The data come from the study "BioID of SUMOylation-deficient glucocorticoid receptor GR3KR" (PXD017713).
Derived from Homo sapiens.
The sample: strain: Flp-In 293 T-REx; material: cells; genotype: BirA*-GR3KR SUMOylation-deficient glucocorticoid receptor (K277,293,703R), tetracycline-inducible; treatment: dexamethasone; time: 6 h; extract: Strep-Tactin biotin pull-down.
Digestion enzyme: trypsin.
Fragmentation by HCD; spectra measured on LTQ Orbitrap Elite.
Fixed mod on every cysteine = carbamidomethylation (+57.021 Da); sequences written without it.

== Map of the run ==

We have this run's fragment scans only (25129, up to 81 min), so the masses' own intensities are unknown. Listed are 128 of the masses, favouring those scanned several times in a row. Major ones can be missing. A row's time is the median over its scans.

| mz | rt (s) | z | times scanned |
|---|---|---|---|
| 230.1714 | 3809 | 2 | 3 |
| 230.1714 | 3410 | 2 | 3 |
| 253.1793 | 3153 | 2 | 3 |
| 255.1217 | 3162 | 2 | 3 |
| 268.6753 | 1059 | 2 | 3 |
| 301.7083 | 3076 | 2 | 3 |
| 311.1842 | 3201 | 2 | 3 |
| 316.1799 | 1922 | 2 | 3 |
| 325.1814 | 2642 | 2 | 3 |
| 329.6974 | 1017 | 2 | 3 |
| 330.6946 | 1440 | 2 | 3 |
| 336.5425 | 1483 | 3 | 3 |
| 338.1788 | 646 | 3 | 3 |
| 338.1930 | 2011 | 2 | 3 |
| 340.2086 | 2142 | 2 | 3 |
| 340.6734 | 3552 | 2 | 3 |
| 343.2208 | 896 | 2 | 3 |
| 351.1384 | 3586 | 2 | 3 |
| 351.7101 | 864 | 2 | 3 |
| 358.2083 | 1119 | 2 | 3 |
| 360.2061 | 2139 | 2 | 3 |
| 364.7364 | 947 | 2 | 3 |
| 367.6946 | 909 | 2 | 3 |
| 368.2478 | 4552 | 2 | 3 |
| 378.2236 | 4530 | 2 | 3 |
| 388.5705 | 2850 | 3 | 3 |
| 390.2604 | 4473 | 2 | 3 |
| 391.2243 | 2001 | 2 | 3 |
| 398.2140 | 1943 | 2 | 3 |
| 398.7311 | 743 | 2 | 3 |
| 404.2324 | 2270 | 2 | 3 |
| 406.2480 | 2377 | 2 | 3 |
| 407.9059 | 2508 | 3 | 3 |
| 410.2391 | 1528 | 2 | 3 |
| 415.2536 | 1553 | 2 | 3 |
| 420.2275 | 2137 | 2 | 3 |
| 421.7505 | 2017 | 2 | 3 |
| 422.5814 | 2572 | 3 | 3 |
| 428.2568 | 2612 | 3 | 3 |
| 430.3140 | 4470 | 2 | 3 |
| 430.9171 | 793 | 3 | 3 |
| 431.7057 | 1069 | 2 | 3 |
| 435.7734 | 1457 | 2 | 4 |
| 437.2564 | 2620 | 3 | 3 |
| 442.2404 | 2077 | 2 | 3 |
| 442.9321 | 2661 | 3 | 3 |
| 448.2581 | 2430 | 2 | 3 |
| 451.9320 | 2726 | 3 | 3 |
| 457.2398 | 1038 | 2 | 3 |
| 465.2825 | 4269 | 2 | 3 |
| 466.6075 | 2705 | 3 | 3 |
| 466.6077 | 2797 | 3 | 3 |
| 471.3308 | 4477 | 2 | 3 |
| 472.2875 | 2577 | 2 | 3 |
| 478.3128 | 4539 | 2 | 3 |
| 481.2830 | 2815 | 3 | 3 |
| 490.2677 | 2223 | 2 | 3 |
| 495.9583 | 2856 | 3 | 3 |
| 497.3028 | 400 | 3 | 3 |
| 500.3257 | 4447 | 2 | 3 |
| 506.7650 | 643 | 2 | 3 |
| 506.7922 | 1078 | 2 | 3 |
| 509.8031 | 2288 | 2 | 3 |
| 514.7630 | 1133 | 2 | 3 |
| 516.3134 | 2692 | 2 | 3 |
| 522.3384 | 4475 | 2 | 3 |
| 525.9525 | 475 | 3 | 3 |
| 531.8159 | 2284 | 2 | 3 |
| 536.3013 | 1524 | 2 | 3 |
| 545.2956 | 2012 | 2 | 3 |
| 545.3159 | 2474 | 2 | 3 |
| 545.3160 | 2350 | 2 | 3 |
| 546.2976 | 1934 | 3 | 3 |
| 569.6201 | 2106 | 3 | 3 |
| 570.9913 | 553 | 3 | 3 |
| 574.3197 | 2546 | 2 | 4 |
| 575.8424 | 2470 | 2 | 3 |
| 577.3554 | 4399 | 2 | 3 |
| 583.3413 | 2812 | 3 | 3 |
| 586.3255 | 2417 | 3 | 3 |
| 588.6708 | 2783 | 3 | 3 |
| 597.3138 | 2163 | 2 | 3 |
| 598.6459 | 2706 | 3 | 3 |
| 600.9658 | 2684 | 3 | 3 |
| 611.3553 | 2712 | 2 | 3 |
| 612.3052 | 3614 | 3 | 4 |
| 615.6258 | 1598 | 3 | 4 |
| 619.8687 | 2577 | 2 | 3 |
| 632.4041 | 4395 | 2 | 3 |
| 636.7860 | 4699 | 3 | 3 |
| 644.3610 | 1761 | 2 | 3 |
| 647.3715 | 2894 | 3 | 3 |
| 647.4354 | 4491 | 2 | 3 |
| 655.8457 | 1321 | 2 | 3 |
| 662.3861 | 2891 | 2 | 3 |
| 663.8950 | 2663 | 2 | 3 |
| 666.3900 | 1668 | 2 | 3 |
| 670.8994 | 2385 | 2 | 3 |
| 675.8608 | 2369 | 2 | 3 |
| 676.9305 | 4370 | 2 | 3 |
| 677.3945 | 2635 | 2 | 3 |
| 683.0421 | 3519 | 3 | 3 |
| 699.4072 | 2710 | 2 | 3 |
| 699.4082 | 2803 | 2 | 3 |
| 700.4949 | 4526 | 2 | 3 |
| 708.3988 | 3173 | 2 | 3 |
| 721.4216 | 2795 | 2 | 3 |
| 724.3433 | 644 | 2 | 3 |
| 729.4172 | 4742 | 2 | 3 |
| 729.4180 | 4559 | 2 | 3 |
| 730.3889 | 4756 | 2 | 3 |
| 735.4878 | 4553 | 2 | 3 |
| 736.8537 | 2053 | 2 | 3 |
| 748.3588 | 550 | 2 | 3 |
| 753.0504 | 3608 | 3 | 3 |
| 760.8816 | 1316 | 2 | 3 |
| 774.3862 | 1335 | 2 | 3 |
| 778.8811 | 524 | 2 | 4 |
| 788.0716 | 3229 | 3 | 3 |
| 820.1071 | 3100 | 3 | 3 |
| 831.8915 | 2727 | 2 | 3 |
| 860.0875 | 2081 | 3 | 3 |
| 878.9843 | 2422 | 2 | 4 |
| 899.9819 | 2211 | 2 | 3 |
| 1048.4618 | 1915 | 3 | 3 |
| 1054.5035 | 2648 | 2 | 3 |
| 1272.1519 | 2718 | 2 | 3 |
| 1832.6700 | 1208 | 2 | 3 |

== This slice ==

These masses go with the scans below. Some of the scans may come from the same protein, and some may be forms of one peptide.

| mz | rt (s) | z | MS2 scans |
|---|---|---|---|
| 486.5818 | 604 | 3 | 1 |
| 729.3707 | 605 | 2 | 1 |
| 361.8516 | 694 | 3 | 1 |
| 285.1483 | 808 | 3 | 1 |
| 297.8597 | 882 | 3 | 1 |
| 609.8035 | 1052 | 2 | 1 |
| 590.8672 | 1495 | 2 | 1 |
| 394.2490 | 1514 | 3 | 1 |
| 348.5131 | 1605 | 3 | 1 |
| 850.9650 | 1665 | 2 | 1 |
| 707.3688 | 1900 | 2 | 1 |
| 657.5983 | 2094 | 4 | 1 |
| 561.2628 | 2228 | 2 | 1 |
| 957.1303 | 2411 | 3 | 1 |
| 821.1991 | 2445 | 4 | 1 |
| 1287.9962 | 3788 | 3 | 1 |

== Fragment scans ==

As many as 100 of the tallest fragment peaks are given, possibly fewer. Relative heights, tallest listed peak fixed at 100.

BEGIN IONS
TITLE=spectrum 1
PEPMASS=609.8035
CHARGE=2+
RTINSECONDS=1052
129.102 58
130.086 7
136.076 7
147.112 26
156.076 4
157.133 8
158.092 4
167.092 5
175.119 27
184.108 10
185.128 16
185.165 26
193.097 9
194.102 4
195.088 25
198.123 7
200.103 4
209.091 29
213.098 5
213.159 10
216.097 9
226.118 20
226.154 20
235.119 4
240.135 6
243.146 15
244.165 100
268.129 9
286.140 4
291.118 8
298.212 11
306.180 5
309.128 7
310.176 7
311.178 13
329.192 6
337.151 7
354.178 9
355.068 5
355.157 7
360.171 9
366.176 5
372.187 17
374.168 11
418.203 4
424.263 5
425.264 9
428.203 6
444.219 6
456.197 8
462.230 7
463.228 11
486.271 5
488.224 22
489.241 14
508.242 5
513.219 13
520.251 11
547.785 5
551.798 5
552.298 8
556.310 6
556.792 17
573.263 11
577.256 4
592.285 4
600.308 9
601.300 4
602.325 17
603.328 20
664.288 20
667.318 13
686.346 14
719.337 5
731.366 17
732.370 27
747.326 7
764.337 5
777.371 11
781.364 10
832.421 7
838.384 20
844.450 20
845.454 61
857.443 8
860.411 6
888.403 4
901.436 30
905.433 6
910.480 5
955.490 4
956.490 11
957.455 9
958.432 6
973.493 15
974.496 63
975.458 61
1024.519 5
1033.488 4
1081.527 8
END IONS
Ions assigned:
| m/z | ion |
|---|---|
| 129.102 | y1-H2O |
| 130.086 | y1-NH3 |
| 147.112 | y1 |
| 167.092 | a2 |
| 195.088 | b2 |
| 226.154 | y2-H2O |
| 244.165 | y2 |
| 291.118 | b3-H2O |
| 309.128 | b3 |
| 366.176 | int. HLD |
| 374.168 | b7++ |
| 428.203 | a4 |
| 456.197 | b4 |
| 463.228 | int. PHLD |
| 488.224 | b9++ |
| 513.219 | b5 |
| 719.337 | a7 |
| 747.326 | b7 |
| 832.421 | a8 |
| 860.411 | b8 |
| 910.480 | y8 |
| 1024.519 | y9 |
| 1081.527 | y10 |
First choice: HGNFGPHLDPK
Confidence in the match: 0.99
Other candidates: nothing close
Protein: Sex comb on midleg-like protein 2 (SCML2, Q9UQR0)
Likely co-fragmented peptide: NKELEIAQDR, 2+, precursor 608.32. Ions: y1 175.119, b2 243.146, b3 372.187, y3 418.203, y4 489.241, y5 602.325, y6 731.366, y7 844.450, y8 973.493

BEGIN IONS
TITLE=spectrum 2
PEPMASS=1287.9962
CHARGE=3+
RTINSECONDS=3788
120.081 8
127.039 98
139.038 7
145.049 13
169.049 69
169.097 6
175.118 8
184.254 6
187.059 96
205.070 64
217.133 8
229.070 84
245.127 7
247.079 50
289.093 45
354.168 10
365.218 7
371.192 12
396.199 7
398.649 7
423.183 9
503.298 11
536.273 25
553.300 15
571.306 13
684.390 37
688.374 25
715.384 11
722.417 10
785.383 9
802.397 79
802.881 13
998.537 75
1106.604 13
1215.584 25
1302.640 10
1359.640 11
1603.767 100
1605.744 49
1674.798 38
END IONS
Ions assigned:
| m/z | ion |
|---|---|
| 120.081 | imm(F) |
| 169.097 | int. PA |
| 175.118 | y1 |
| 217.133 | int. PF-CO |
| 245.127 | int. PF |
| 354.168 | b3-NH3 |
| 371.192 | b3 |
| 503.298 | y4 |
| 553.300 | b5-H2O |
| 571.306 | b5 |
| 684.390 | b6 |
| 688.374 | y6 |
| 785.383 | y7-NH3 |
| 998.537 | y9 |
| 1106.604 | b10-H2O |
| 1215.584 | y11 |
| 1359.640 | y13 |
| 1603.767 | y15 |
| 1674.798 | y16 |
First choice: QELSLLPLTEPAITANFSLFAPFGSGCPVNGQSQLR picked at isotope +2
Confidence in the match: 0.85
Other candidates: nothing close
Protein: Histone-lysine N-methyltransferase 2D (KMT2D, O14686)

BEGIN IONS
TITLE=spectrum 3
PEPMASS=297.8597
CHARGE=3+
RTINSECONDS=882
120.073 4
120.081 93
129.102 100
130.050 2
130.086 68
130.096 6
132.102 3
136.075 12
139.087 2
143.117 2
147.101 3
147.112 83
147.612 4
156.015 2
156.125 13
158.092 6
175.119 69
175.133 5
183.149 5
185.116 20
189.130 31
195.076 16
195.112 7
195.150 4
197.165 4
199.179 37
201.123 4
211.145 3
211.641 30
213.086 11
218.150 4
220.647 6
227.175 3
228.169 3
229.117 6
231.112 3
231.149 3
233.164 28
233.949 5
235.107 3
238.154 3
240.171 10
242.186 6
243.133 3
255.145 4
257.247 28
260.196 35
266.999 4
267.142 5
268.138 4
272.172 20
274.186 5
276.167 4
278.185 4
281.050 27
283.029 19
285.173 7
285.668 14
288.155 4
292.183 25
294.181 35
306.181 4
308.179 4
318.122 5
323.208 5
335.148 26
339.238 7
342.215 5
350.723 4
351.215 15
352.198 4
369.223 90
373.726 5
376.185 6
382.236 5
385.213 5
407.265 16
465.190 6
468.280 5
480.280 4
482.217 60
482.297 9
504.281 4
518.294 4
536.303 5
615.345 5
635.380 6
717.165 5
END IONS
Ions assigned:
| m/z | ion |
|---|---|
| 120.081 | imm(F) |
| 129.102 | b2++ |
| 130.086 | y1-NH3 |
| 147.112 | y1 |
| 240.171 | b2-NH3 |
| 242.186 | y2-H2O |
| 260.196 | y2 |
| 292.183 | precursor-NH3+++ |
| 308.179 | b5-NH3++ |
| 339.238 | b3-NH3 |
| 373.726 | y6-NH3++ |
| 376.185 | int. VEF |
| 382.236 | y6++ |
| 407.265 | y3 |
| 468.280 | b4-NH3 |
| 504.281 | int. KVEF |
| 518.294 | y4-H2O |
| 536.303 | y4 |
| 615.345 | b5-NH3 |
| 635.380 | y5 |
First choice: KKVEFLK
Confidence in the match: 0.99
Other candidates: nothing close
Protein: FACT complex subunit SPT16 (SUPT16H, Q9Y5B9)

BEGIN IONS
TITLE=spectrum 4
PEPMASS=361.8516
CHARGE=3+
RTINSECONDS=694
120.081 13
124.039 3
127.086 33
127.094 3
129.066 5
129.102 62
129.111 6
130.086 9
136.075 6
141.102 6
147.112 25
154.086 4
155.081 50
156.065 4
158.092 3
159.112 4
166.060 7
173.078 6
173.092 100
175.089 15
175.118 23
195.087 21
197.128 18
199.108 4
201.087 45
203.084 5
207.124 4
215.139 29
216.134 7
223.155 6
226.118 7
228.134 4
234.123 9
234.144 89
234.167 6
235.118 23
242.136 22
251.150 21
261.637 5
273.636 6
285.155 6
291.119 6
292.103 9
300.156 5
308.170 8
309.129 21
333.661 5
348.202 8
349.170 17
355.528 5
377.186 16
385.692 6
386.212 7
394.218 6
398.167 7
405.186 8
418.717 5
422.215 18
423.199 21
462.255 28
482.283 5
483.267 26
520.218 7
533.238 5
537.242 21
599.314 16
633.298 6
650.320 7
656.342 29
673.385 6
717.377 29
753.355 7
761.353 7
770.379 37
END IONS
Ions assigned:
| m/z | ion |
|---|---|
| 129.102 | y1-H2O |
| 130.086 | y1-NH3 |
| 147.112 | y1 |
| 173.092 | a2 |
| 175.089 | y3++ |
| 195.087 | int. GH |
| 201.087 | b2 |
| 216.134 | y2-H2O |
| 223.155 | int. HI-CO |
| 228.134 | int. IN |
| 234.144 | y2 |
| 251.150 | int. HI |
| 285.155 | int. ING |
| 300.156 | y5++ |
| 308.170 | int. GHI |
| 309.129 | int. NGH |
| 349.170 | y3 |
| 385.692 | y7++ |
| 422.215 | int. INGH |
| 423.199 | int. GHID |
| 462.255 | y4 |
| 599.314 | y5 |
| 656.342 | y6 |
| 753.355 | y7-NH3 |
| 770.379 | y7 |
First choice: AEINGHIDSK
Confidence in the match: 0.99
Other candidates: nothing close
Protein: Histone-lysine N-methyltransferase 2D (KMT2D, O14686)

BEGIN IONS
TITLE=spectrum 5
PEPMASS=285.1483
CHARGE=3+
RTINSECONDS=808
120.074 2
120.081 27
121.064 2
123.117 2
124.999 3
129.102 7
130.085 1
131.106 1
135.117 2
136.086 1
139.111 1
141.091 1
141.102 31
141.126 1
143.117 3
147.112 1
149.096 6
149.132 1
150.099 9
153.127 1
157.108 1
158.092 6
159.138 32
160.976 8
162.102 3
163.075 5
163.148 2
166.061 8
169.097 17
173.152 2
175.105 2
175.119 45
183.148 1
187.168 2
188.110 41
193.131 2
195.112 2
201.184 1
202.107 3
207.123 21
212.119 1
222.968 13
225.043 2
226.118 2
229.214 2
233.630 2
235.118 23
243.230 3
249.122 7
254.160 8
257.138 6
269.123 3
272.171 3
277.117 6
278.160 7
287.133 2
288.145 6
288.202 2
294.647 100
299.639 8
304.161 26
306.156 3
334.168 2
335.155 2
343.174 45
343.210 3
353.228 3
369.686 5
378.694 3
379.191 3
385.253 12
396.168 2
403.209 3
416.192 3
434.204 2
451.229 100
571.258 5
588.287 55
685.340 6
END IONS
Ions assigned:
| m/z | ion |
|---|---|
| 120.081 | imm(F) |
| 141.102 | a2 |
| 157.108 | y1-H2O |
| 158.092 | y1-NH3 |
| 169.097 | b2 |
| 175.119 | y1 |
| 202.107 | b4++ |
| 207.123 | int. PH-CO |
| 226.118 | y3++ |
| 235.118 | int. PH |
| 249.122 | int. FE-CO |
| 277.117 | int. FE |
| 287.133 | y2-NH3 |
| 294.647 | y4++ |
| 304.161 | y2 |
| 306.156 | int. APH |
| 334.168 | y5-H2O++ |
| 343.174 | y5++ |
| 369.686 | y6-H2O++ |
| 378.694 | y6++ |
| 403.209 | b4 |
| 434.204 | y3-NH3 |
| 451.229 | y3 |
| 571.258 | y4-NH3 |
| 588.287 | y4 |
| 685.340 | y5 |
First choice: PAPHFER
Confidence in the match: 0.99
Other candidates: nothing close
Protein: Band 4.1-like protein 2 (EPB41L2, O43491) (or a close relative)

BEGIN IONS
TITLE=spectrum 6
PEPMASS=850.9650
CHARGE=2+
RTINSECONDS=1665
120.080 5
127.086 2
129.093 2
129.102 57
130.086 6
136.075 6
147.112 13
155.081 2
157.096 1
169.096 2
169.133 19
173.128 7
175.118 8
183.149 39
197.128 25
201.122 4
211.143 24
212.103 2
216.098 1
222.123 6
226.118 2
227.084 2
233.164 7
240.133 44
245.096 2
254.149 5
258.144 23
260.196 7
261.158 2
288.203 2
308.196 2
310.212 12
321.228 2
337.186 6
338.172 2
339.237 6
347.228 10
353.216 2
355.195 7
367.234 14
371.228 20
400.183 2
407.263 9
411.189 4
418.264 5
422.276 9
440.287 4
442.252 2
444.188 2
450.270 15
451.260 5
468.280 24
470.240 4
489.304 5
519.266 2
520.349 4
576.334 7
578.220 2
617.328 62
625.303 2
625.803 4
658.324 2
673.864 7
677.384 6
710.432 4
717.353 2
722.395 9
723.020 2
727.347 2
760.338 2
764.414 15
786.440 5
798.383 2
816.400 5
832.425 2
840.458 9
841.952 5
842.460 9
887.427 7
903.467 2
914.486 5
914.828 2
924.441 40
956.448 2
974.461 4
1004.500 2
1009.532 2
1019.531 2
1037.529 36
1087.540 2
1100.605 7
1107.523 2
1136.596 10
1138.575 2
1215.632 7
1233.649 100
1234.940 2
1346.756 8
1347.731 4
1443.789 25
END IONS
Ions assigned:
| m/z | ion |
|---|---|
| 129.102 | y1-H2O |
| 130.086 | y1-NH3 |
| 147.112 | y1 |
| 169.133 | int. PV-CO |
| 173.128 | int. SL-CO |
| 183.149 | int. PL-CO |
| 197.128 | int. PV |
| 201.122 | int. SL |
| 211.143 | int. PL |
| 240.133 | b2-H2O |
| 258.144 | b2 |
| 260.196 | y2 |
| 308.196 | int. PLP |
| 310.212 | int. LPV |
| 337.186 | b3-H2O |
| 338.172 | b3-NH3 |
| 339.237 | int. KPL |
| 347.228 | y3 |
| 355.195 | b3 |
| 407.263 | int. PLPV |
| 418.264 | y4 |
| 440.287 | a4 |
| 450.270 | b4-H2O |
| 451.260 | b4-NH3 |
| 468.280 | b4 |
| 470.240 | int. PVIC |
| 489.304 | y5 |
| 519.266 | y10++ |
| 520.349 | int. PLPVI |
| 576.334 | y6 |
| 617.328 | y12++ |
| 658.324 | int. PVICST |
| 673.864 | y13++ |
| 677.384 | y7 |
| 722.395 | y14++ |
| 764.414 | y8 |
| 786.440 | y15++ |
| 841.952 | precursor-H2O++ |
| 842.460 | precursor-NH3++ |
| 924.441 | y9 |
| 1037.529 | y10 |
| 1136.596 | y11 |
| 1215.632 | y12-H2O |
| 1233.649 | y12 |
| 1443.789 | y14 |
First choice: EKPLPVICSTSAASLK
Confidence in the match: 0.99
Other candidates: nothing close
Protein: Sex comb on midleg-like protein 2 (SCML2, Q9UQR0)

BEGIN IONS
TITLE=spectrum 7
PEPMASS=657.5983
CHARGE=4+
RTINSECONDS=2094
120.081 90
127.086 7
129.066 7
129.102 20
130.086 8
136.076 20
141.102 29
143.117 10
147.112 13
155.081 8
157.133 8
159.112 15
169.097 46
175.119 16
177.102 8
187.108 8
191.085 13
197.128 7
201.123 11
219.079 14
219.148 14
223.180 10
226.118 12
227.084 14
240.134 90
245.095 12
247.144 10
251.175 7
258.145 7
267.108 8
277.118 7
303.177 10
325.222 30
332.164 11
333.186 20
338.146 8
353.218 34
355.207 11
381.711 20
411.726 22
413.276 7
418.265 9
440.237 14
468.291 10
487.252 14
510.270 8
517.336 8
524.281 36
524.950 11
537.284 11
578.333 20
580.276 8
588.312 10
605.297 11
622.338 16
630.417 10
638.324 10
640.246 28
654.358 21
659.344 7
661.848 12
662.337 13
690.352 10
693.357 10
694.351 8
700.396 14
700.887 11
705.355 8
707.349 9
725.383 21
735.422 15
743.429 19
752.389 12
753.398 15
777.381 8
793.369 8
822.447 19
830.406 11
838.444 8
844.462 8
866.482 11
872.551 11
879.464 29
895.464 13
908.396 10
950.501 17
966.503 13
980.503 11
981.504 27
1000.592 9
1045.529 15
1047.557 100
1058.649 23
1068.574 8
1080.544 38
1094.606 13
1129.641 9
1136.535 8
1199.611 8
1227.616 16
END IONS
Ions assigned:
| m/z | ion |
|---|---|
| 120.081 | imm(F) |
| 129.066 | b2 |
| 129.102 | y1-H2O |
| 130.086 | y1-NH3 |
| 147.112 | y1 |
| 201.123 | y2-NH3 |
| 226.118 | int. PAG |
| 240.134 | int. PAA |
| 258.145 | int. GSL |
| 353.218 | int. PAAL |
| 355.207 | y3 |
| 411.726 | y8++ |
| 440.237 | y9++ |
| 468.291 | y4 |
| 524.281 | y11++ |
| 537.284 | b6 |
| 605.297 | b14-H2O++ |
| 638.324 | b7 |
| 654.358 | y6 |
| 700.396 | y15++ |
| 707.349 | b8-H2O |
| 725.383 | y7 |
| 822.447 | y8 |
| 838.444 | b9 |
| 879.464 | y9 |
| 895.464 | b10 |
| 950.501 | y10 |
| 966.503 | b11 |
| 1047.557 | y11 |
| 1080.544 | b13 |
| 1199.611 | a14 |
| 1227.616 | b14 |
First choice: AGSLAHTSLGAGGFPAALPAGPAGELHAK picked at isotope +1
Confidence in the match: 0.99
Other candidates: nothing close
Protein: Histone-lysine N-methyltransferase 2D (KMT2D, O14686)

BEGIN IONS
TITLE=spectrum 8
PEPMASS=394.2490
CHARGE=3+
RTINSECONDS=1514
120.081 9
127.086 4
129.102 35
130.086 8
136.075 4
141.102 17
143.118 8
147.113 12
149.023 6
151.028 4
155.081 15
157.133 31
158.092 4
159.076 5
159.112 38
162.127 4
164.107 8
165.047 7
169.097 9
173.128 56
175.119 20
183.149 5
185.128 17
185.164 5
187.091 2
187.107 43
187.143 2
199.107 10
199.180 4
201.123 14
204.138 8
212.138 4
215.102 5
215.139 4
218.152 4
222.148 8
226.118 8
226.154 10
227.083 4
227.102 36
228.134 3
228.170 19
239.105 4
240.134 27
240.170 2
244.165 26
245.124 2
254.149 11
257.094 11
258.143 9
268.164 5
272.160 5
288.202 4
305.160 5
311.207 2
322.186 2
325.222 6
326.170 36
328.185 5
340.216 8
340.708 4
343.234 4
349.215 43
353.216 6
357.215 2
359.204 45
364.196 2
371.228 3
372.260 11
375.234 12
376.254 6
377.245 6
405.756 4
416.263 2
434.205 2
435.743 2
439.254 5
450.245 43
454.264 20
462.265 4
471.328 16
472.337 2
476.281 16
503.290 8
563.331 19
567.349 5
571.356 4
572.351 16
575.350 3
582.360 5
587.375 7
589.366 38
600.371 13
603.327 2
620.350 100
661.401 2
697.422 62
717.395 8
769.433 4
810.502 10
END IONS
Ions assigned:
| m/z | ion |
|---|---|
| 129.102 | y1-H2O |
| 130.086 | y1-NH3 |
| 147.113 | y1 |
| 157.133 | a2 |
| 185.128 | b2 |
| 226.154 | y2-H2O |
| 240.134 | int. ASV-H2O |
| 244.165 | y2 |
| 254.149 | b3-H2O |
| 258.143 | int. ASV |
| 272.160 | b3 |
| 325.222 | int. VKP |
| 326.170 | int. PEV |
| 343.234 | a4 |
| 349.215 | y6++ |
| 353.216 | b4-H2O |
| 357.215 | int. EVK |
| 371.228 | b4 |
| 372.260 | y3 |
| 405.756 | y7++ |
| 439.254 | int. VLPE |
| 454.264 | int. PEVK |
| 471.328 | y4 |
| 582.360 | y5-H2O |
| 600.371 | y5 |
| 697.422 | y6 |
| 810.502 | y7 |
First choice: LASVLPEVKPK
Confidence in the match: 0.99
Other candidates: nothing close
Protein: Histone-lysine N-methyltransferase 2D (KMT2D, O14686)
Likely co-fragmented peptide: APGLGAFR, 2+, precursor 394.72. Ions: b2 169.097, y1 175.119, b3 226.118, y2 322.186, y4 450.245, y5 563.331, y6 620.350

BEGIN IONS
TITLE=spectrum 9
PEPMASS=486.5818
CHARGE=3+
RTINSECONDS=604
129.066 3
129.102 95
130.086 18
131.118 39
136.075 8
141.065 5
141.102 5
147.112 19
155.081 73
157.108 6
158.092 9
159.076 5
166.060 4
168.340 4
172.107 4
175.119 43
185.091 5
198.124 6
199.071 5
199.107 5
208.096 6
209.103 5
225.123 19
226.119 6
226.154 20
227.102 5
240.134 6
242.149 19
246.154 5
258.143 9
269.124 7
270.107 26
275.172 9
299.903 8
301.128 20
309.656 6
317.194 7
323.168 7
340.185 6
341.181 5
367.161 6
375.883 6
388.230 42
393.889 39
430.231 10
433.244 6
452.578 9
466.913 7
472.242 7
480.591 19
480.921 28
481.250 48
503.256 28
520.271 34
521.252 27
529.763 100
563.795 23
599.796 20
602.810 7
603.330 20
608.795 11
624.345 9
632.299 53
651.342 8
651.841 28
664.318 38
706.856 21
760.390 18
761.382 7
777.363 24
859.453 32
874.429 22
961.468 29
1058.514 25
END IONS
Ions assigned:
| m/z | ion |
|---|---|
| 157.108 | y1-H2O |
| 158.092 | y1-NH3 |
| 175.119 | y1 |
| 225.123 | b2-NH3 |
| 242.149 | b2 |
| 246.154 | y2 |
| 317.194 | y3 |
| 388.230 | y4 |
| 503.256 | y5 |
| 521.252 | y10-NH3++ |
| 529.763 | y10++ |
| 599.796 | y12-H2O++ |
| 608.795 | y12++ |
| 632.299 | y6 |
| 664.318 | y13-NH3++ |
| 760.390 | y7 |
| 874.429 | y8 |
| 961.468 | y9 |
| 1058.514 | y10 |
First choice: LQGTPSNKEDAAAR
Confidence in the match: 0.99
Other candidates: nothing close
Protein: Histone-lysine N-methyltransferase 2D (KMT2D, O14686)

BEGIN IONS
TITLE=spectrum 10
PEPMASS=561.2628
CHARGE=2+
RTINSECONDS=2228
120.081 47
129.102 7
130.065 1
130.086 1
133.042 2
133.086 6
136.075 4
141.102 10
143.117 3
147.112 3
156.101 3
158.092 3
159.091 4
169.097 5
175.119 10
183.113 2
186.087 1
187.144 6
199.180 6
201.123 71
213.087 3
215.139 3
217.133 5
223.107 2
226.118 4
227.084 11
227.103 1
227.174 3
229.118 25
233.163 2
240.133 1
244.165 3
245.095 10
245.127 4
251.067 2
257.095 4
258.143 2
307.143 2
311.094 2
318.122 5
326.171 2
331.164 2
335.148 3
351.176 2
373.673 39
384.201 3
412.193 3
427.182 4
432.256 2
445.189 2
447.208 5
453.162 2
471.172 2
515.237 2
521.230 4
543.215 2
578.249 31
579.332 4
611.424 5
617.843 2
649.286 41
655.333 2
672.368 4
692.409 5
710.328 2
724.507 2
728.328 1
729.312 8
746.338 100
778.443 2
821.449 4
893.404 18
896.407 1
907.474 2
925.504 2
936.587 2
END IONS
Ions assigned:
| m/z | ion |
|---|---|
| 120.081 | imm(F) |
| 133.042 | imm(C(cam)) |
| 141.102 | int. PA-CO |
| 158.092 | y1-NH3 |
| 159.091 | imm(W) |
| 169.097 | int. PA |
| 175.119 | y1 |
| 201.123 | a2 |
| 217.133 | int. FP-CO |
| 226.118 | int. PAG |
| 229.118 | b2 |
| 245.127 | int. FP |
| 318.122 | y2-NH3 |
| 335.148 | y2 |
| 373.673 | y6++ |
| 447.208 | y7++ |
| 521.230 | y3 |
| 578.249 | y4 |
| 649.286 | y5 |
| 729.312 | y6-NH3 |
| 746.338 | y6 |
| 893.404 | y7 |
First choice: DIFPAGWCR
Confidence in the match: 0.99
Other candidates: nothing close
Protein: Sex comb on midleg-like protein 2 (SCML2, Q9UQR0)

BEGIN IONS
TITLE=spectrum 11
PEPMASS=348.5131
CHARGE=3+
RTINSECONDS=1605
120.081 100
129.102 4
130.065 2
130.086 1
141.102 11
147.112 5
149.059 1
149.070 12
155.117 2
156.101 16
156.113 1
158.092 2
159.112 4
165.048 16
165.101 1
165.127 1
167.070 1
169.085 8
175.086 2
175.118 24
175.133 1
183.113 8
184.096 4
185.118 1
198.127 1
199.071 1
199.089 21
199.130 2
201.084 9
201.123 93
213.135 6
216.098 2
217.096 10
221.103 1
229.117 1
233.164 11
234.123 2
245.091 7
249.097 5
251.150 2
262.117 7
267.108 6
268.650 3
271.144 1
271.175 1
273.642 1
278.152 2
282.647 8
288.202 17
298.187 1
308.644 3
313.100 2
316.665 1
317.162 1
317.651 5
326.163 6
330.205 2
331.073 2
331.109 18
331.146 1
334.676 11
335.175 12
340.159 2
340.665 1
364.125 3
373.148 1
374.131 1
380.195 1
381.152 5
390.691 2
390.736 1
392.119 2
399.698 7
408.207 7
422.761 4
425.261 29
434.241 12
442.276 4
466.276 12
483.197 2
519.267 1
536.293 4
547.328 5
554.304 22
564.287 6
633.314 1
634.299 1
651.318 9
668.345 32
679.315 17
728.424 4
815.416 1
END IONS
Ions assigned:
| m/z | ion |
|---|---|
| 120.081 | imm(F) |
| 158.092 | y1-NH3 |
| 175.118 | y1 |
| 201.123 | a2 |
| 213.135 | y3++ |
| 229.117 | b2 |
| 234.123 | int. FN-CO |
| 249.097 | int. EH-H2O |
| 251.150 | int. HL |
| 262.117 | int. FN |
| 267.108 | int. EH |
| 268.650 | y4-H2O++ |
| 271.175 | y2-NH3 |
| 288.202 | y2 |
| 326.163 | y5-NH3++ |
| 334.676 | y5++ |
| 380.195 | int. EHL |
| 381.152 | int. NEH |
| 399.698 | y6-NH3++ |
| 408.207 | y6++ |
| 425.261 | y3 |
| 536.293 | y4-H2O |
| 554.304 | y4 |
| 651.318 | y5-NH3 |
| 668.345 | y5 |
| 815.416 | y6 |
First choice: DIFNEHLR
Confidence in the match: 0.99
Other candidates: nothing close
Protein: Histone-lysine N-methyltransferase 2D (KMT2D, O14686)

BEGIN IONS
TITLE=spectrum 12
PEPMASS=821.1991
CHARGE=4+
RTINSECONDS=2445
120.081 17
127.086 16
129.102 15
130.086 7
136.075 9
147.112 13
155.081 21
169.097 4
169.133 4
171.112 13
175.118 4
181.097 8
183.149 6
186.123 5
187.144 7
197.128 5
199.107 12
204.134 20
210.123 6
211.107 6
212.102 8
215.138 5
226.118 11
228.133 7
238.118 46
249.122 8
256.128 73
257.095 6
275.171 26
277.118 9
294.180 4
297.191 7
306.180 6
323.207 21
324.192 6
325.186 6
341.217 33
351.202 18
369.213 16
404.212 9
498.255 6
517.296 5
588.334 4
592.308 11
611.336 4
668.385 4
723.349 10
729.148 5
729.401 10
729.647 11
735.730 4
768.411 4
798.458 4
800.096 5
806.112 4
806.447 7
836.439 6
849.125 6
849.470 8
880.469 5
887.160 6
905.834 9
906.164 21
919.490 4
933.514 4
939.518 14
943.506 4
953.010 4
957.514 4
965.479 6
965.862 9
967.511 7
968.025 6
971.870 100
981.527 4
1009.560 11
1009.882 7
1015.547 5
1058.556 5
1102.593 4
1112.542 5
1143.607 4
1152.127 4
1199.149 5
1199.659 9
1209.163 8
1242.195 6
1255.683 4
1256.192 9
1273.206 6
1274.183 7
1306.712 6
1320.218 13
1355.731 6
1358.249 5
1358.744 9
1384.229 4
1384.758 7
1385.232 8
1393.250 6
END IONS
Ions assigned:
| m/z | ion |
|---|---|
| 127.086 | a2 |
| 129.102 | y1-H2O |
| 130.086 | y1-NH3 |
| 147.112 | y1 |
| 155.081 | b2 |
| 171.112 | int. GL |
| 181.097 | int. PT-H2O |
| 186.123 | y2-H2O |
| 187.144 | int. TL-CO |
| 197.128 | int. TL-H2O |
| 199.107 | int. PT |
| 204.134 | y2 |
| 212.102 | int. PN |
| 215.138 | int. TL |
| 228.133 | a3 |
| 238.118 | b3-H2O |
| 256.128 | b3 |
| 275.171 | y3 |
| 325.186 | int. NPL |
| 341.217 | a4 |
| 351.202 | b4-H2O |
| 369.213 | b4 |
| 404.212 | y4 |
| 498.255 | int. PTGLE |
| 517.296 | y5 |
| 588.334 | y6 |
| 611.336 | int. PTGLEL |
| 668.385 | y13++ |
| 768.411 | y22+++ |
| 798.458 | y8 |
| 806.112 | y23+++ |
| 806.447 | b16-H2O++ |
| 849.125 | y24+++ |
| 905.834 | y26+++ |
| 906.164 | y26+++ isotope |
| 939.518 | y27+++ |
| 967.511 | y19++ |
| 971.870 | y28+++ |
| 1009.560 | y10 |
| 1102.593 | y21++ |
| 1143.607 | y22-NH3++ |
| 1152.127 | y22++ |
| 1199.659 | y23-H2O++ |
| 1273.206 | y24++ |
| 1358.249 | y26++ |
| 1358.744 | y26++ isotope |
First choice: GPTLPTGLELVNRPPSSTELGRPNPLALEAGK
Confidence in the match: 0.99
Other candidates: nothing close
Protein: Histone-lysine N-methyltransferase 2D (KMT2D, O14686)

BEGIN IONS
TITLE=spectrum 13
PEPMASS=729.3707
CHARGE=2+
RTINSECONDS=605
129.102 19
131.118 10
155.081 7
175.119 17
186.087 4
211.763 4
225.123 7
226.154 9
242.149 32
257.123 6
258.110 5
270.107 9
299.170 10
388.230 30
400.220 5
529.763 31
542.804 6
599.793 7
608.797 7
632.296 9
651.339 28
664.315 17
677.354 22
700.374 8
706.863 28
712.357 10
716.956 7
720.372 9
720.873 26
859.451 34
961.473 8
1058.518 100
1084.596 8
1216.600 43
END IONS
The same neutral mass as scan 9, at another charge and at about the same time. Recurring here: that scan's b2, y1, y4, y6, y9, y10, y10++ and y12++.
Ions assigned:
| m/z | ion |
|---|---|
| 175.119 | y1 |
| 186.087 | int. QG |
| 225.123 | b2-NH3 |
| 242.149 | b2 |
| 258.110 | int. DAA |
| 299.170 | b3 |
| 388.230 | y4 |
| 400.220 | b4 |
| 529.763 | y10++ |
| 599.793 | y12-H2O++ |
| 608.797 | y12++ |
| 632.296 | y6 |
| 664.315 | y13-NH3++ |
| 961.473 | y9 |
| 1058.518 | y10 |
First choice: LQGTPSNKEDAAAR
Confidence in the match: 0.99
Other candidates: nothing close
Protein: Histone-lysine N-methyltransferase 2D (KMT2D, O14686)

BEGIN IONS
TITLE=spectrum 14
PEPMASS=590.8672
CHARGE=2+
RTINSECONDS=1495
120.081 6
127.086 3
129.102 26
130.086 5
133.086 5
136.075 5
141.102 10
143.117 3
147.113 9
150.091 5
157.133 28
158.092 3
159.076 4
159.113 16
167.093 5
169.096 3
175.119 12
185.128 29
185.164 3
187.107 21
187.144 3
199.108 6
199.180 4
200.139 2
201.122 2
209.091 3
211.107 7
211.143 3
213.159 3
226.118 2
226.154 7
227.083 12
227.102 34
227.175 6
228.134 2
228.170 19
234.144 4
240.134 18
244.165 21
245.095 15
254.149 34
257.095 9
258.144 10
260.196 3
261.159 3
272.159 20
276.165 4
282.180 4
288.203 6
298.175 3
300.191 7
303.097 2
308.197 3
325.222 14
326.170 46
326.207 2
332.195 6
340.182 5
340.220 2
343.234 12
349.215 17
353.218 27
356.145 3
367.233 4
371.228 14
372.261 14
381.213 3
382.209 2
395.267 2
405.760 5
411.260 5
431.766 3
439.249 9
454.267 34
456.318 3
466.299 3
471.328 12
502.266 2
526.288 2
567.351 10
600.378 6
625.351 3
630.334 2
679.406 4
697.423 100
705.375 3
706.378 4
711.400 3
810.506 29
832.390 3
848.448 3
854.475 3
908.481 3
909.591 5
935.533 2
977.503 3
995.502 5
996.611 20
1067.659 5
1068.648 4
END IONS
Same neutral mass as scan 8, in a different charge state and at about the same time. Recurring here: scan 8's y2, y3, y4, y5, y6, y6++, y7 and y7++.
Ions assigned:
| m/z | ion |
|---|---|
| 129.102 | y1-H2O |
| 130.086 | y1-NH3 |
| 147.113 | y1 |
| 157.133 | a2 |
| 159.076 | int. AS |
| 159.113 | int. SV-CO |
| 169.096 | int. SV-H2O |
| 185.128 | b2 |
| 185.164 | int. VL-CO |
| 187.107 | int. SV |
| 199.108 | int. PE-CO |
| 209.091 | int. PE-H2O |
| 211.143 | int. LP |
| 213.159 | int. VL |
| 226.154 | y2-H2O |
| 227.102 | int. PE |
| 228.170 | int. VK |
| 240.134 | int. ASV-H2O |
| 244.165 | y2 |
| 254.149 | b3-H2O |
| 258.144 | int. ASV |
| 272.159 | b3 |
| 282.180 | int. SVL-H2O |
| 300.191 | int. SVL |
| 325.222 | int. VKP |
| 326.170 | int. PEV |
| 343.234 | a4 |
| 349.215 | y6++ |
| 353.218 | b4-H2O |
| 371.228 | b4 |
| 372.261 | y3 |
| 405.760 | y7++ |
| 454.267 | int. PEVK |
| 466.299 | b5-H2O |
| 471.328 | y4 |
| 600.378 | y5 |
| 679.406 | y6-H2O |
| 697.423 | y6 |
| 810.506 | y7 |
| 909.591 | y8 |
| 996.611 | y9 |
| 1067.659 | y10 |
First choice: LASVLPEVKPK
Confidence in the match: 0.99
Other candidates: nothing close
Protein: Histone-lysine N-methyltransferase 2D (KMT2D, O14686)

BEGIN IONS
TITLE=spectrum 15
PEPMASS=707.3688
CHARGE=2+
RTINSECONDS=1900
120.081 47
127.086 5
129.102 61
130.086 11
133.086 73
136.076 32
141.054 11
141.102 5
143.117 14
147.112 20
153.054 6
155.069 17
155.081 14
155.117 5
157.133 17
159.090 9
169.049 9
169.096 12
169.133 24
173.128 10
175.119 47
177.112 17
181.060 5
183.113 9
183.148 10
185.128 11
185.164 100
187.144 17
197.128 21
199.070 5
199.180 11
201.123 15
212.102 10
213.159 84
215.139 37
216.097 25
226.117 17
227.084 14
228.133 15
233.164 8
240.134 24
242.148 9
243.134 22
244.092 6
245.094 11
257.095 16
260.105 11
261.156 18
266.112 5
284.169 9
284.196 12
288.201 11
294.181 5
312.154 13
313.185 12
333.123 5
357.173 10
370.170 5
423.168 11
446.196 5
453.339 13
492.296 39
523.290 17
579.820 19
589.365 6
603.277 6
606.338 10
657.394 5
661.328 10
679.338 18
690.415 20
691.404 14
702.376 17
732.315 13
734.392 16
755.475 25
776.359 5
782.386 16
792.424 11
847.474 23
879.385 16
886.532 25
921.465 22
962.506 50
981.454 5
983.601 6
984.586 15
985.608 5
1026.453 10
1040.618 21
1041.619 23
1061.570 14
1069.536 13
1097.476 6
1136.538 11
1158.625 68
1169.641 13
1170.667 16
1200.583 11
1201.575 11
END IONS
Ions assigned:
| m/z | ion |
|---|---|
| 129.102 | y1-H2O |
| 130.086 | y1-NH3 |
| 136.076 | imm(Y) |
| 147.112 | y1 |
| 185.164 | a2 |
| 213.159 | b2 |
| 261.156 | y2 |
| 523.290 | y4 |
| 782.386 | y6 |
| 1069.536 | y9 |
| 1200.583 | y10 |
First choice: IVMSTVCVYVNK picked at isotope +1
Confidence in the match: 0.80
Other candidates: nothing close
Protein: Sex comb on midleg-like protein 2 (SCML2, Q9UQR0), if the peptide is right

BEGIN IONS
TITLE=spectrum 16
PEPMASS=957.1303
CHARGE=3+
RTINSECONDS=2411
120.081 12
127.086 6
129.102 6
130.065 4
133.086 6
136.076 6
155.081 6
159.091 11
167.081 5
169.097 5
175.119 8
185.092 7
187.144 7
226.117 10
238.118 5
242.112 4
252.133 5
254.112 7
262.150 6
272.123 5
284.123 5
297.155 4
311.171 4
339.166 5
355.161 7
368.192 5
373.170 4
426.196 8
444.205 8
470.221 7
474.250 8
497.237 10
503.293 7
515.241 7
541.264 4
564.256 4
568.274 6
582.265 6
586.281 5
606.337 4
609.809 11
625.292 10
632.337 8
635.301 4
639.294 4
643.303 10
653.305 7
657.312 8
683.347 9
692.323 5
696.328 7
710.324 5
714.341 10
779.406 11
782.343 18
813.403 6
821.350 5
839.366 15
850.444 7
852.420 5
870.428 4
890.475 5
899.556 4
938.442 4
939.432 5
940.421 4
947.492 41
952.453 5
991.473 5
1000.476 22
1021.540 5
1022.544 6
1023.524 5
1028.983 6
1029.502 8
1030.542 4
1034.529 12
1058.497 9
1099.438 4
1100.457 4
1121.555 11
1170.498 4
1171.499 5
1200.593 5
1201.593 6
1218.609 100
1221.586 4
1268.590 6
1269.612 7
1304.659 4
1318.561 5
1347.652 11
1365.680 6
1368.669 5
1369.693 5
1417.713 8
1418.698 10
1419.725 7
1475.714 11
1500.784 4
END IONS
Ions assigned:
| m/z | ion |
|---|---|
| 120.081 | imm(F) |
| 127.086 | int. GP-CO |
| 155.081 | int. GP |
| 159.091 | imm(W) |
| 167.081 | int. PS-H2O |
| 169.097 | int. PA |
| 175.119 | y1 |
| 185.092 | int. PS |
| 242.112 | int. PGS |
| 252.133 | int. GPP |
| 254.112 | int. PSS-H2O |
| 262.150 | y2 |
| 272.123 | int. PSS |
| 284.123 | b3-H2O |
| 339.166 | int. PPGS |
| 355.161 | b4-H2O |
| 373.170 | b4 |
| 426.196 | b5-H2O |
| 444.205 | b5 |
| 474.250 | y8++ |
| 497.237 | b6-H2O |
| 503.293 | y4 |
| 515.241 | b6 |
| 568.274 | b7-H2O |
| 582.265 | int. PPGSWG |
| 586.281 | b7 |
| 609.809 | y11++ |
| 625.292 | b8-H2O |
| 632.337 | y5 |
| 643.303 | b8 |
| 696.328 | b9-H2O |
| 714.341 | b9 |
| 779.406 | y6 |
| 813.403 | b10 |
| 850.444 | y7 |
| 852.420 | b11-H2O |
| 870.428 | b11 |
| 947.492 | y8 |
| 991.473 | y19-H2O++ |
| 1000.476 | y19++ |
| 1028.983 | y20++ |
| 1034.529 | y9 |
| 1121.555 | b14 |
| 1200.593 | y11-H2O |
| 1201.593 | y11-NH3 |
| 1218.609 | y11 |
| 1347.652 | y12 |
| 1418.698 | y13 |
| 1475.714 | y14 |
First choice: ETAAAAAGAVGPPGSWGAEPSSPAFEQLSR
Confidence in the match: 0.99
Other candidates: nothing close
Protein: Histone-lysine N-methyltransferase 2D (KMT2D, O14686)

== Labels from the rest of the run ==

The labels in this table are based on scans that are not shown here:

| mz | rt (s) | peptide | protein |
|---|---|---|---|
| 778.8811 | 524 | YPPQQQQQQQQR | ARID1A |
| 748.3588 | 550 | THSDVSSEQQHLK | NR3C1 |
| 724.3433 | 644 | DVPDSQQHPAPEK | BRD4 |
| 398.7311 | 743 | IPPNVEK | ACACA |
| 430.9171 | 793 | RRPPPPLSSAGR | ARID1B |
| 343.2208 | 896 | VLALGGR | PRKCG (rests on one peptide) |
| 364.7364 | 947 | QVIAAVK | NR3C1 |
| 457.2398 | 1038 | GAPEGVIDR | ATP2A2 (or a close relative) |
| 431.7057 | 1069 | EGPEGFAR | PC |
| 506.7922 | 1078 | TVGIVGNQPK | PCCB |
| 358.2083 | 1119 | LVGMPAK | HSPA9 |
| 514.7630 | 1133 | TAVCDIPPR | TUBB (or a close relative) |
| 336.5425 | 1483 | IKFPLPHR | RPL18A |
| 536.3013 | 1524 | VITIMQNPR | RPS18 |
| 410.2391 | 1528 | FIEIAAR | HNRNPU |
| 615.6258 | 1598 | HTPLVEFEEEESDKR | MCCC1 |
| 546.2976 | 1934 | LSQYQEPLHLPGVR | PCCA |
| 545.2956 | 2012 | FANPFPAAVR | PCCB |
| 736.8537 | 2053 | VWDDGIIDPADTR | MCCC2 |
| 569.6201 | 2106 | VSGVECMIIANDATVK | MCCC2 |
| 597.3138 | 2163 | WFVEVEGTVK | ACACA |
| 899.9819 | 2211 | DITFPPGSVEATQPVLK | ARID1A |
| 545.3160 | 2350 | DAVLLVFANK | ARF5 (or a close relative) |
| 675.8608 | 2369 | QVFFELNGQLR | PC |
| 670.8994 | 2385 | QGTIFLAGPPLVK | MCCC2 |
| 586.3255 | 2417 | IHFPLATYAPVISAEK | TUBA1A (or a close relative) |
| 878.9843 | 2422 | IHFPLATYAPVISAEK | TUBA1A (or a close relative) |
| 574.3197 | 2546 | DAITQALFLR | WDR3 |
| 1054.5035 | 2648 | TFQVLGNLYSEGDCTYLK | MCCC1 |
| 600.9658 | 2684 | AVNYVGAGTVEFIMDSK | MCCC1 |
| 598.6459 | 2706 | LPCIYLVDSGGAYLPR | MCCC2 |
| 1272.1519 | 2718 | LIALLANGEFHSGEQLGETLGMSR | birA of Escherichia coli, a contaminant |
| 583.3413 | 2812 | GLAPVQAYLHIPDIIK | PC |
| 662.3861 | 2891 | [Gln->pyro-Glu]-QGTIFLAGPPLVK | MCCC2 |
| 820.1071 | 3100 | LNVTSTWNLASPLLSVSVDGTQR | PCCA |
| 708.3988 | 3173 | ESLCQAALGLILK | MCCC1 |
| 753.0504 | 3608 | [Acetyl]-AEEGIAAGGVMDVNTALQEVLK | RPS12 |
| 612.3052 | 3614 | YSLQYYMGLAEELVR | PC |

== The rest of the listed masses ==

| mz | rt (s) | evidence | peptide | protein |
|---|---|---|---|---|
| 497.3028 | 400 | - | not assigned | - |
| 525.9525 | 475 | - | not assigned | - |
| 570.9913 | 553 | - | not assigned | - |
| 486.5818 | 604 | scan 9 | LQGTPSNKEDAAAR | KMT2D |
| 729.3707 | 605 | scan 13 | LQGTPSNKEDAAAR | KMT2D |
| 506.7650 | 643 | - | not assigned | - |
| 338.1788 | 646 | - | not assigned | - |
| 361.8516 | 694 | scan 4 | AEINGHIDSK | KMT2D |
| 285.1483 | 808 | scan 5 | PAPHFER | EPB41L2 (or a close relative) |
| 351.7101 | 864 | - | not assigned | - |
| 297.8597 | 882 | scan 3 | KKVEFLK | SUPT16H |
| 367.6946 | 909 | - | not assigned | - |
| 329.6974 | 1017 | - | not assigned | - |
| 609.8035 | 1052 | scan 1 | HGNFGPHLDPK | SCML2 |
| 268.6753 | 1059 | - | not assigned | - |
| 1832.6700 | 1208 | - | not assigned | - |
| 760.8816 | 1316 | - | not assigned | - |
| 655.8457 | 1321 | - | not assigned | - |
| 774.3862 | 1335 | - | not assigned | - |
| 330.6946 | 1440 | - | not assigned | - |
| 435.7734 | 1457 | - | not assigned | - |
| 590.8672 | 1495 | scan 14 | LASVLPEVKPK | KMT2D |
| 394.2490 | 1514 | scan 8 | LASVLPEVKPK | KMT2D |
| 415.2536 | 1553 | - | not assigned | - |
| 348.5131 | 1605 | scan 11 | DIFNEHLR | KMT2D |
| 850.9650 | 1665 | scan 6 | EKPLPVICSTSAASLK | SCML2 |
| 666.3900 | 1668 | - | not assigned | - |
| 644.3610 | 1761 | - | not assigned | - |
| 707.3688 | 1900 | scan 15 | IVMSTVCVYVNK picked at isotope +1 (uncertain) | SCML2, if the peptide is right |
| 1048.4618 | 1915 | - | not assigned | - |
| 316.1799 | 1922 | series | likely an ethoxylated polymer, one of a series with steps of C2H4O | - |
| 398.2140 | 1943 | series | likely an ethoxylated polymer, one of a series with steps of C2H4O | - |
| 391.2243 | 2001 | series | likely an ethoxylated polymer, one of a series with steps of C2H4O | - |
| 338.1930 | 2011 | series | likely an ethoxylated polymer, one of a series with steps of C2H4O | - |
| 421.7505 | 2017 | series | likely an ethoxylated polymer, one of a series with steps of C2H4O | - |
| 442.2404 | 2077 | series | likely an ethoxylated polymer, one of a series with steps of C2H4O | - |
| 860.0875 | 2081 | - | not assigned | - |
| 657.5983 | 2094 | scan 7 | AGSLAHTSLGAGGFPAALPAGPAGELHAK picked at isotope +1 | KMT2D |
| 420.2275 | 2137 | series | likely an ethoxylated polymer, one of a series with steps of C2H4O | - |
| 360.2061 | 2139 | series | likely an ethoxylated polymer, one of a series with steps of C2H4O | - |
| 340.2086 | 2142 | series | likely an ethoxylated polymer, one of a series with steps of C2H4O | - |
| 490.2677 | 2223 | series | likely an ethoxylated polymer, one of a series with steps of C2H4O | - |
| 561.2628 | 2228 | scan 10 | DIFPAGWCR | SCML2 |
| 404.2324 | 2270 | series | likely an ethoxylated polymer, one of a series with steps of C2H4O | - |
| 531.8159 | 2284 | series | likely an ethoxylated polymer, one of a series with steps of C2H4O | - |
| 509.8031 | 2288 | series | likely an ethoxylated polymer, one of a series with steps of C2H4O | - |
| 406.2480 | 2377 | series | likely an ethoxylated polymer, one of a series with steps of C2H4O | - |
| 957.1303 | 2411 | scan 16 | ETAAAAAGAVGPPGSWGAEPSSPAFEQLSR | KMT2D |
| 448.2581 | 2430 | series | likely an ethoxylated polymer, one of a series with steps of C2H4O | - |
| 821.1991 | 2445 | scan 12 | GPTLPTGLELVNRPPSSTELGRPNPLALEAGK | KMT2D |
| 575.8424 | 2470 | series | likely an ethoxylated polymer, one of a series with steps of C2H4O | - |
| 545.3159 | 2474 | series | likely an ethoxylated polymer, one of a series with steps of C2H4O | - |
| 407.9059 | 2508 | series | likely an ethoxylated polymer, one of a series with steps of C2H4O | - |
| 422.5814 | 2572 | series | likely an ethoxylated polymer, one of a series with steps of C2H4O | - |
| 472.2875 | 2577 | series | likely an ethoxylated polymer, one of a series with steps of C2H4O | - |
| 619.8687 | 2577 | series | likely an ethoxylated polymer, one of a series with steps of C2H4O | - |
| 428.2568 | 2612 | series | likely an ethoxylated polymer, one of a series with steps of C2H4O | - |
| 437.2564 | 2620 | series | likely an ethoxylated polymer, one of a series with steps of C2H4O | - |
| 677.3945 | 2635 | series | likely an ethoxylated polymer, one of a series with steps of C2H4O | - |
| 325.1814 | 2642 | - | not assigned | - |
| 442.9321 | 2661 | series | likely an ethoxylated polymer, one of a series with steps of C2H4O | - |
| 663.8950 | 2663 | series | likely an ethoxylated polymer, one of a series with steps of C2H4O | - |
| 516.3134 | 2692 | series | likely an ethoxylated polymer, one of a series with steps of C2H4O | - |
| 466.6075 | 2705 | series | likely an ethoxylated polymer, one of a series with steps of C2H4O | - |
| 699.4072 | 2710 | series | likely an ethoxylated polymer, one of a series with steps of C2H4O | - |
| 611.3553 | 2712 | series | likely an ethoxylated polymer, one of a series with steps of C2H4O | - |
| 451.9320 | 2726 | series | likely an ethoxylated polymer, one of a series with steps of C2H4O | - |
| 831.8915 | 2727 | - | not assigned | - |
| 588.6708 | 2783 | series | likely an ethoxylated polymer, one of a series with steps of C2H4O | - |
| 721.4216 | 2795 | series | likely an ethoxylated polymer, one of a series with steps of C2H4O | - |
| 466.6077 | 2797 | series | likely an ethoxylated polymer, one of a series with steps of C2H4O | - |
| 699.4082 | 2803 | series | likely an ethoxylated polymer, one of a series with steps of C2H4O | - |
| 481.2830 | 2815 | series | likely an ethoxylated polymer, one of a series with steps of C2H4O | - |
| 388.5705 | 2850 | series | likely an ethoxylated polymer, one of a series with steps of C2H4O | - |
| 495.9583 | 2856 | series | likely an ethoxylated polymer, one of a series with steps of C2H4O | - |
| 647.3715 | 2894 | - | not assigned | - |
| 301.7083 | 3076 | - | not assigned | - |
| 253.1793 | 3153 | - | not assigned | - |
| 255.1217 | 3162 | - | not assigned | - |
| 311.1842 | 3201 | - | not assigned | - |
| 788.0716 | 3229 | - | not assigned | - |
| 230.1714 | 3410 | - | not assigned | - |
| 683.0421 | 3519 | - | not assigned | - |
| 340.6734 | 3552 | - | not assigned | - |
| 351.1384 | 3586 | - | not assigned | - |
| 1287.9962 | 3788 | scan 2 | QELSLLPLTEPAITANFSLFAPFGSGCPVNGQSQLR picked at isotope +2 | KMT2D |
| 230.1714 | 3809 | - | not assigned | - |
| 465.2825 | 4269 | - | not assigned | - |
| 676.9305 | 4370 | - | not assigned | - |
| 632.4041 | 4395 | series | likely an ethoxylated polymer, one of a series with steps of C2H4O | - |
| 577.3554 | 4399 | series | likely an ethoxylated polymer, one of a series with steps of C2H4O | - |
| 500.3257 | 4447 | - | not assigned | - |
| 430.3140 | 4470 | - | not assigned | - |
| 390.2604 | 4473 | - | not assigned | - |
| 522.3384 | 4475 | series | likely an ethoxylated polymer, one of a series with steps of C2H4O | - |
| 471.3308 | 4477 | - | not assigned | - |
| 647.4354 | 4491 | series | likely an ethoxylated polymer, one of a series with steps of C2H4O | - |
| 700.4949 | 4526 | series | likely an ethoxylated polymer, one of a series with steps of C2H4O | - |
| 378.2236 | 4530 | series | likely an ethoxylated polymer, one of a series with steps of C2H4O | - |
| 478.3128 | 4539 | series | likely an ethoxylated polymer, one of a series with steps of C2H4O | - |
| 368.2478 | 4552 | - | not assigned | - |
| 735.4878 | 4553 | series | likely an ethoxylated polymer, one of a series with steps of C2H4O | - |
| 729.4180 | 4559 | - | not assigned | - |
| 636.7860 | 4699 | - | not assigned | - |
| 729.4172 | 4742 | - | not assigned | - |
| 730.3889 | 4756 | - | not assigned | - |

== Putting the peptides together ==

- Scans 1, 6 and 10: 3 peptides of Sex comb on midleg-like protein 2 (SCML2, Q9UQR0). These scans cover residues 223-231, 317-332 and 364-374 of its 700 residues. Scan 15 may belong here too.
- Scans 2, 4, 7, 8, 9, 11, 12, 13, 14 and 16: 8 peptides of Histone-lysine N-methyltransferase 2D (KMT2D, O14686). These scans cover residues 2481-2509, 2705-2734, 2954-2985, 3064-3071, 3111-3121, 4485-4494, 4502-4515 and 4557-4592 of its 5537 residues.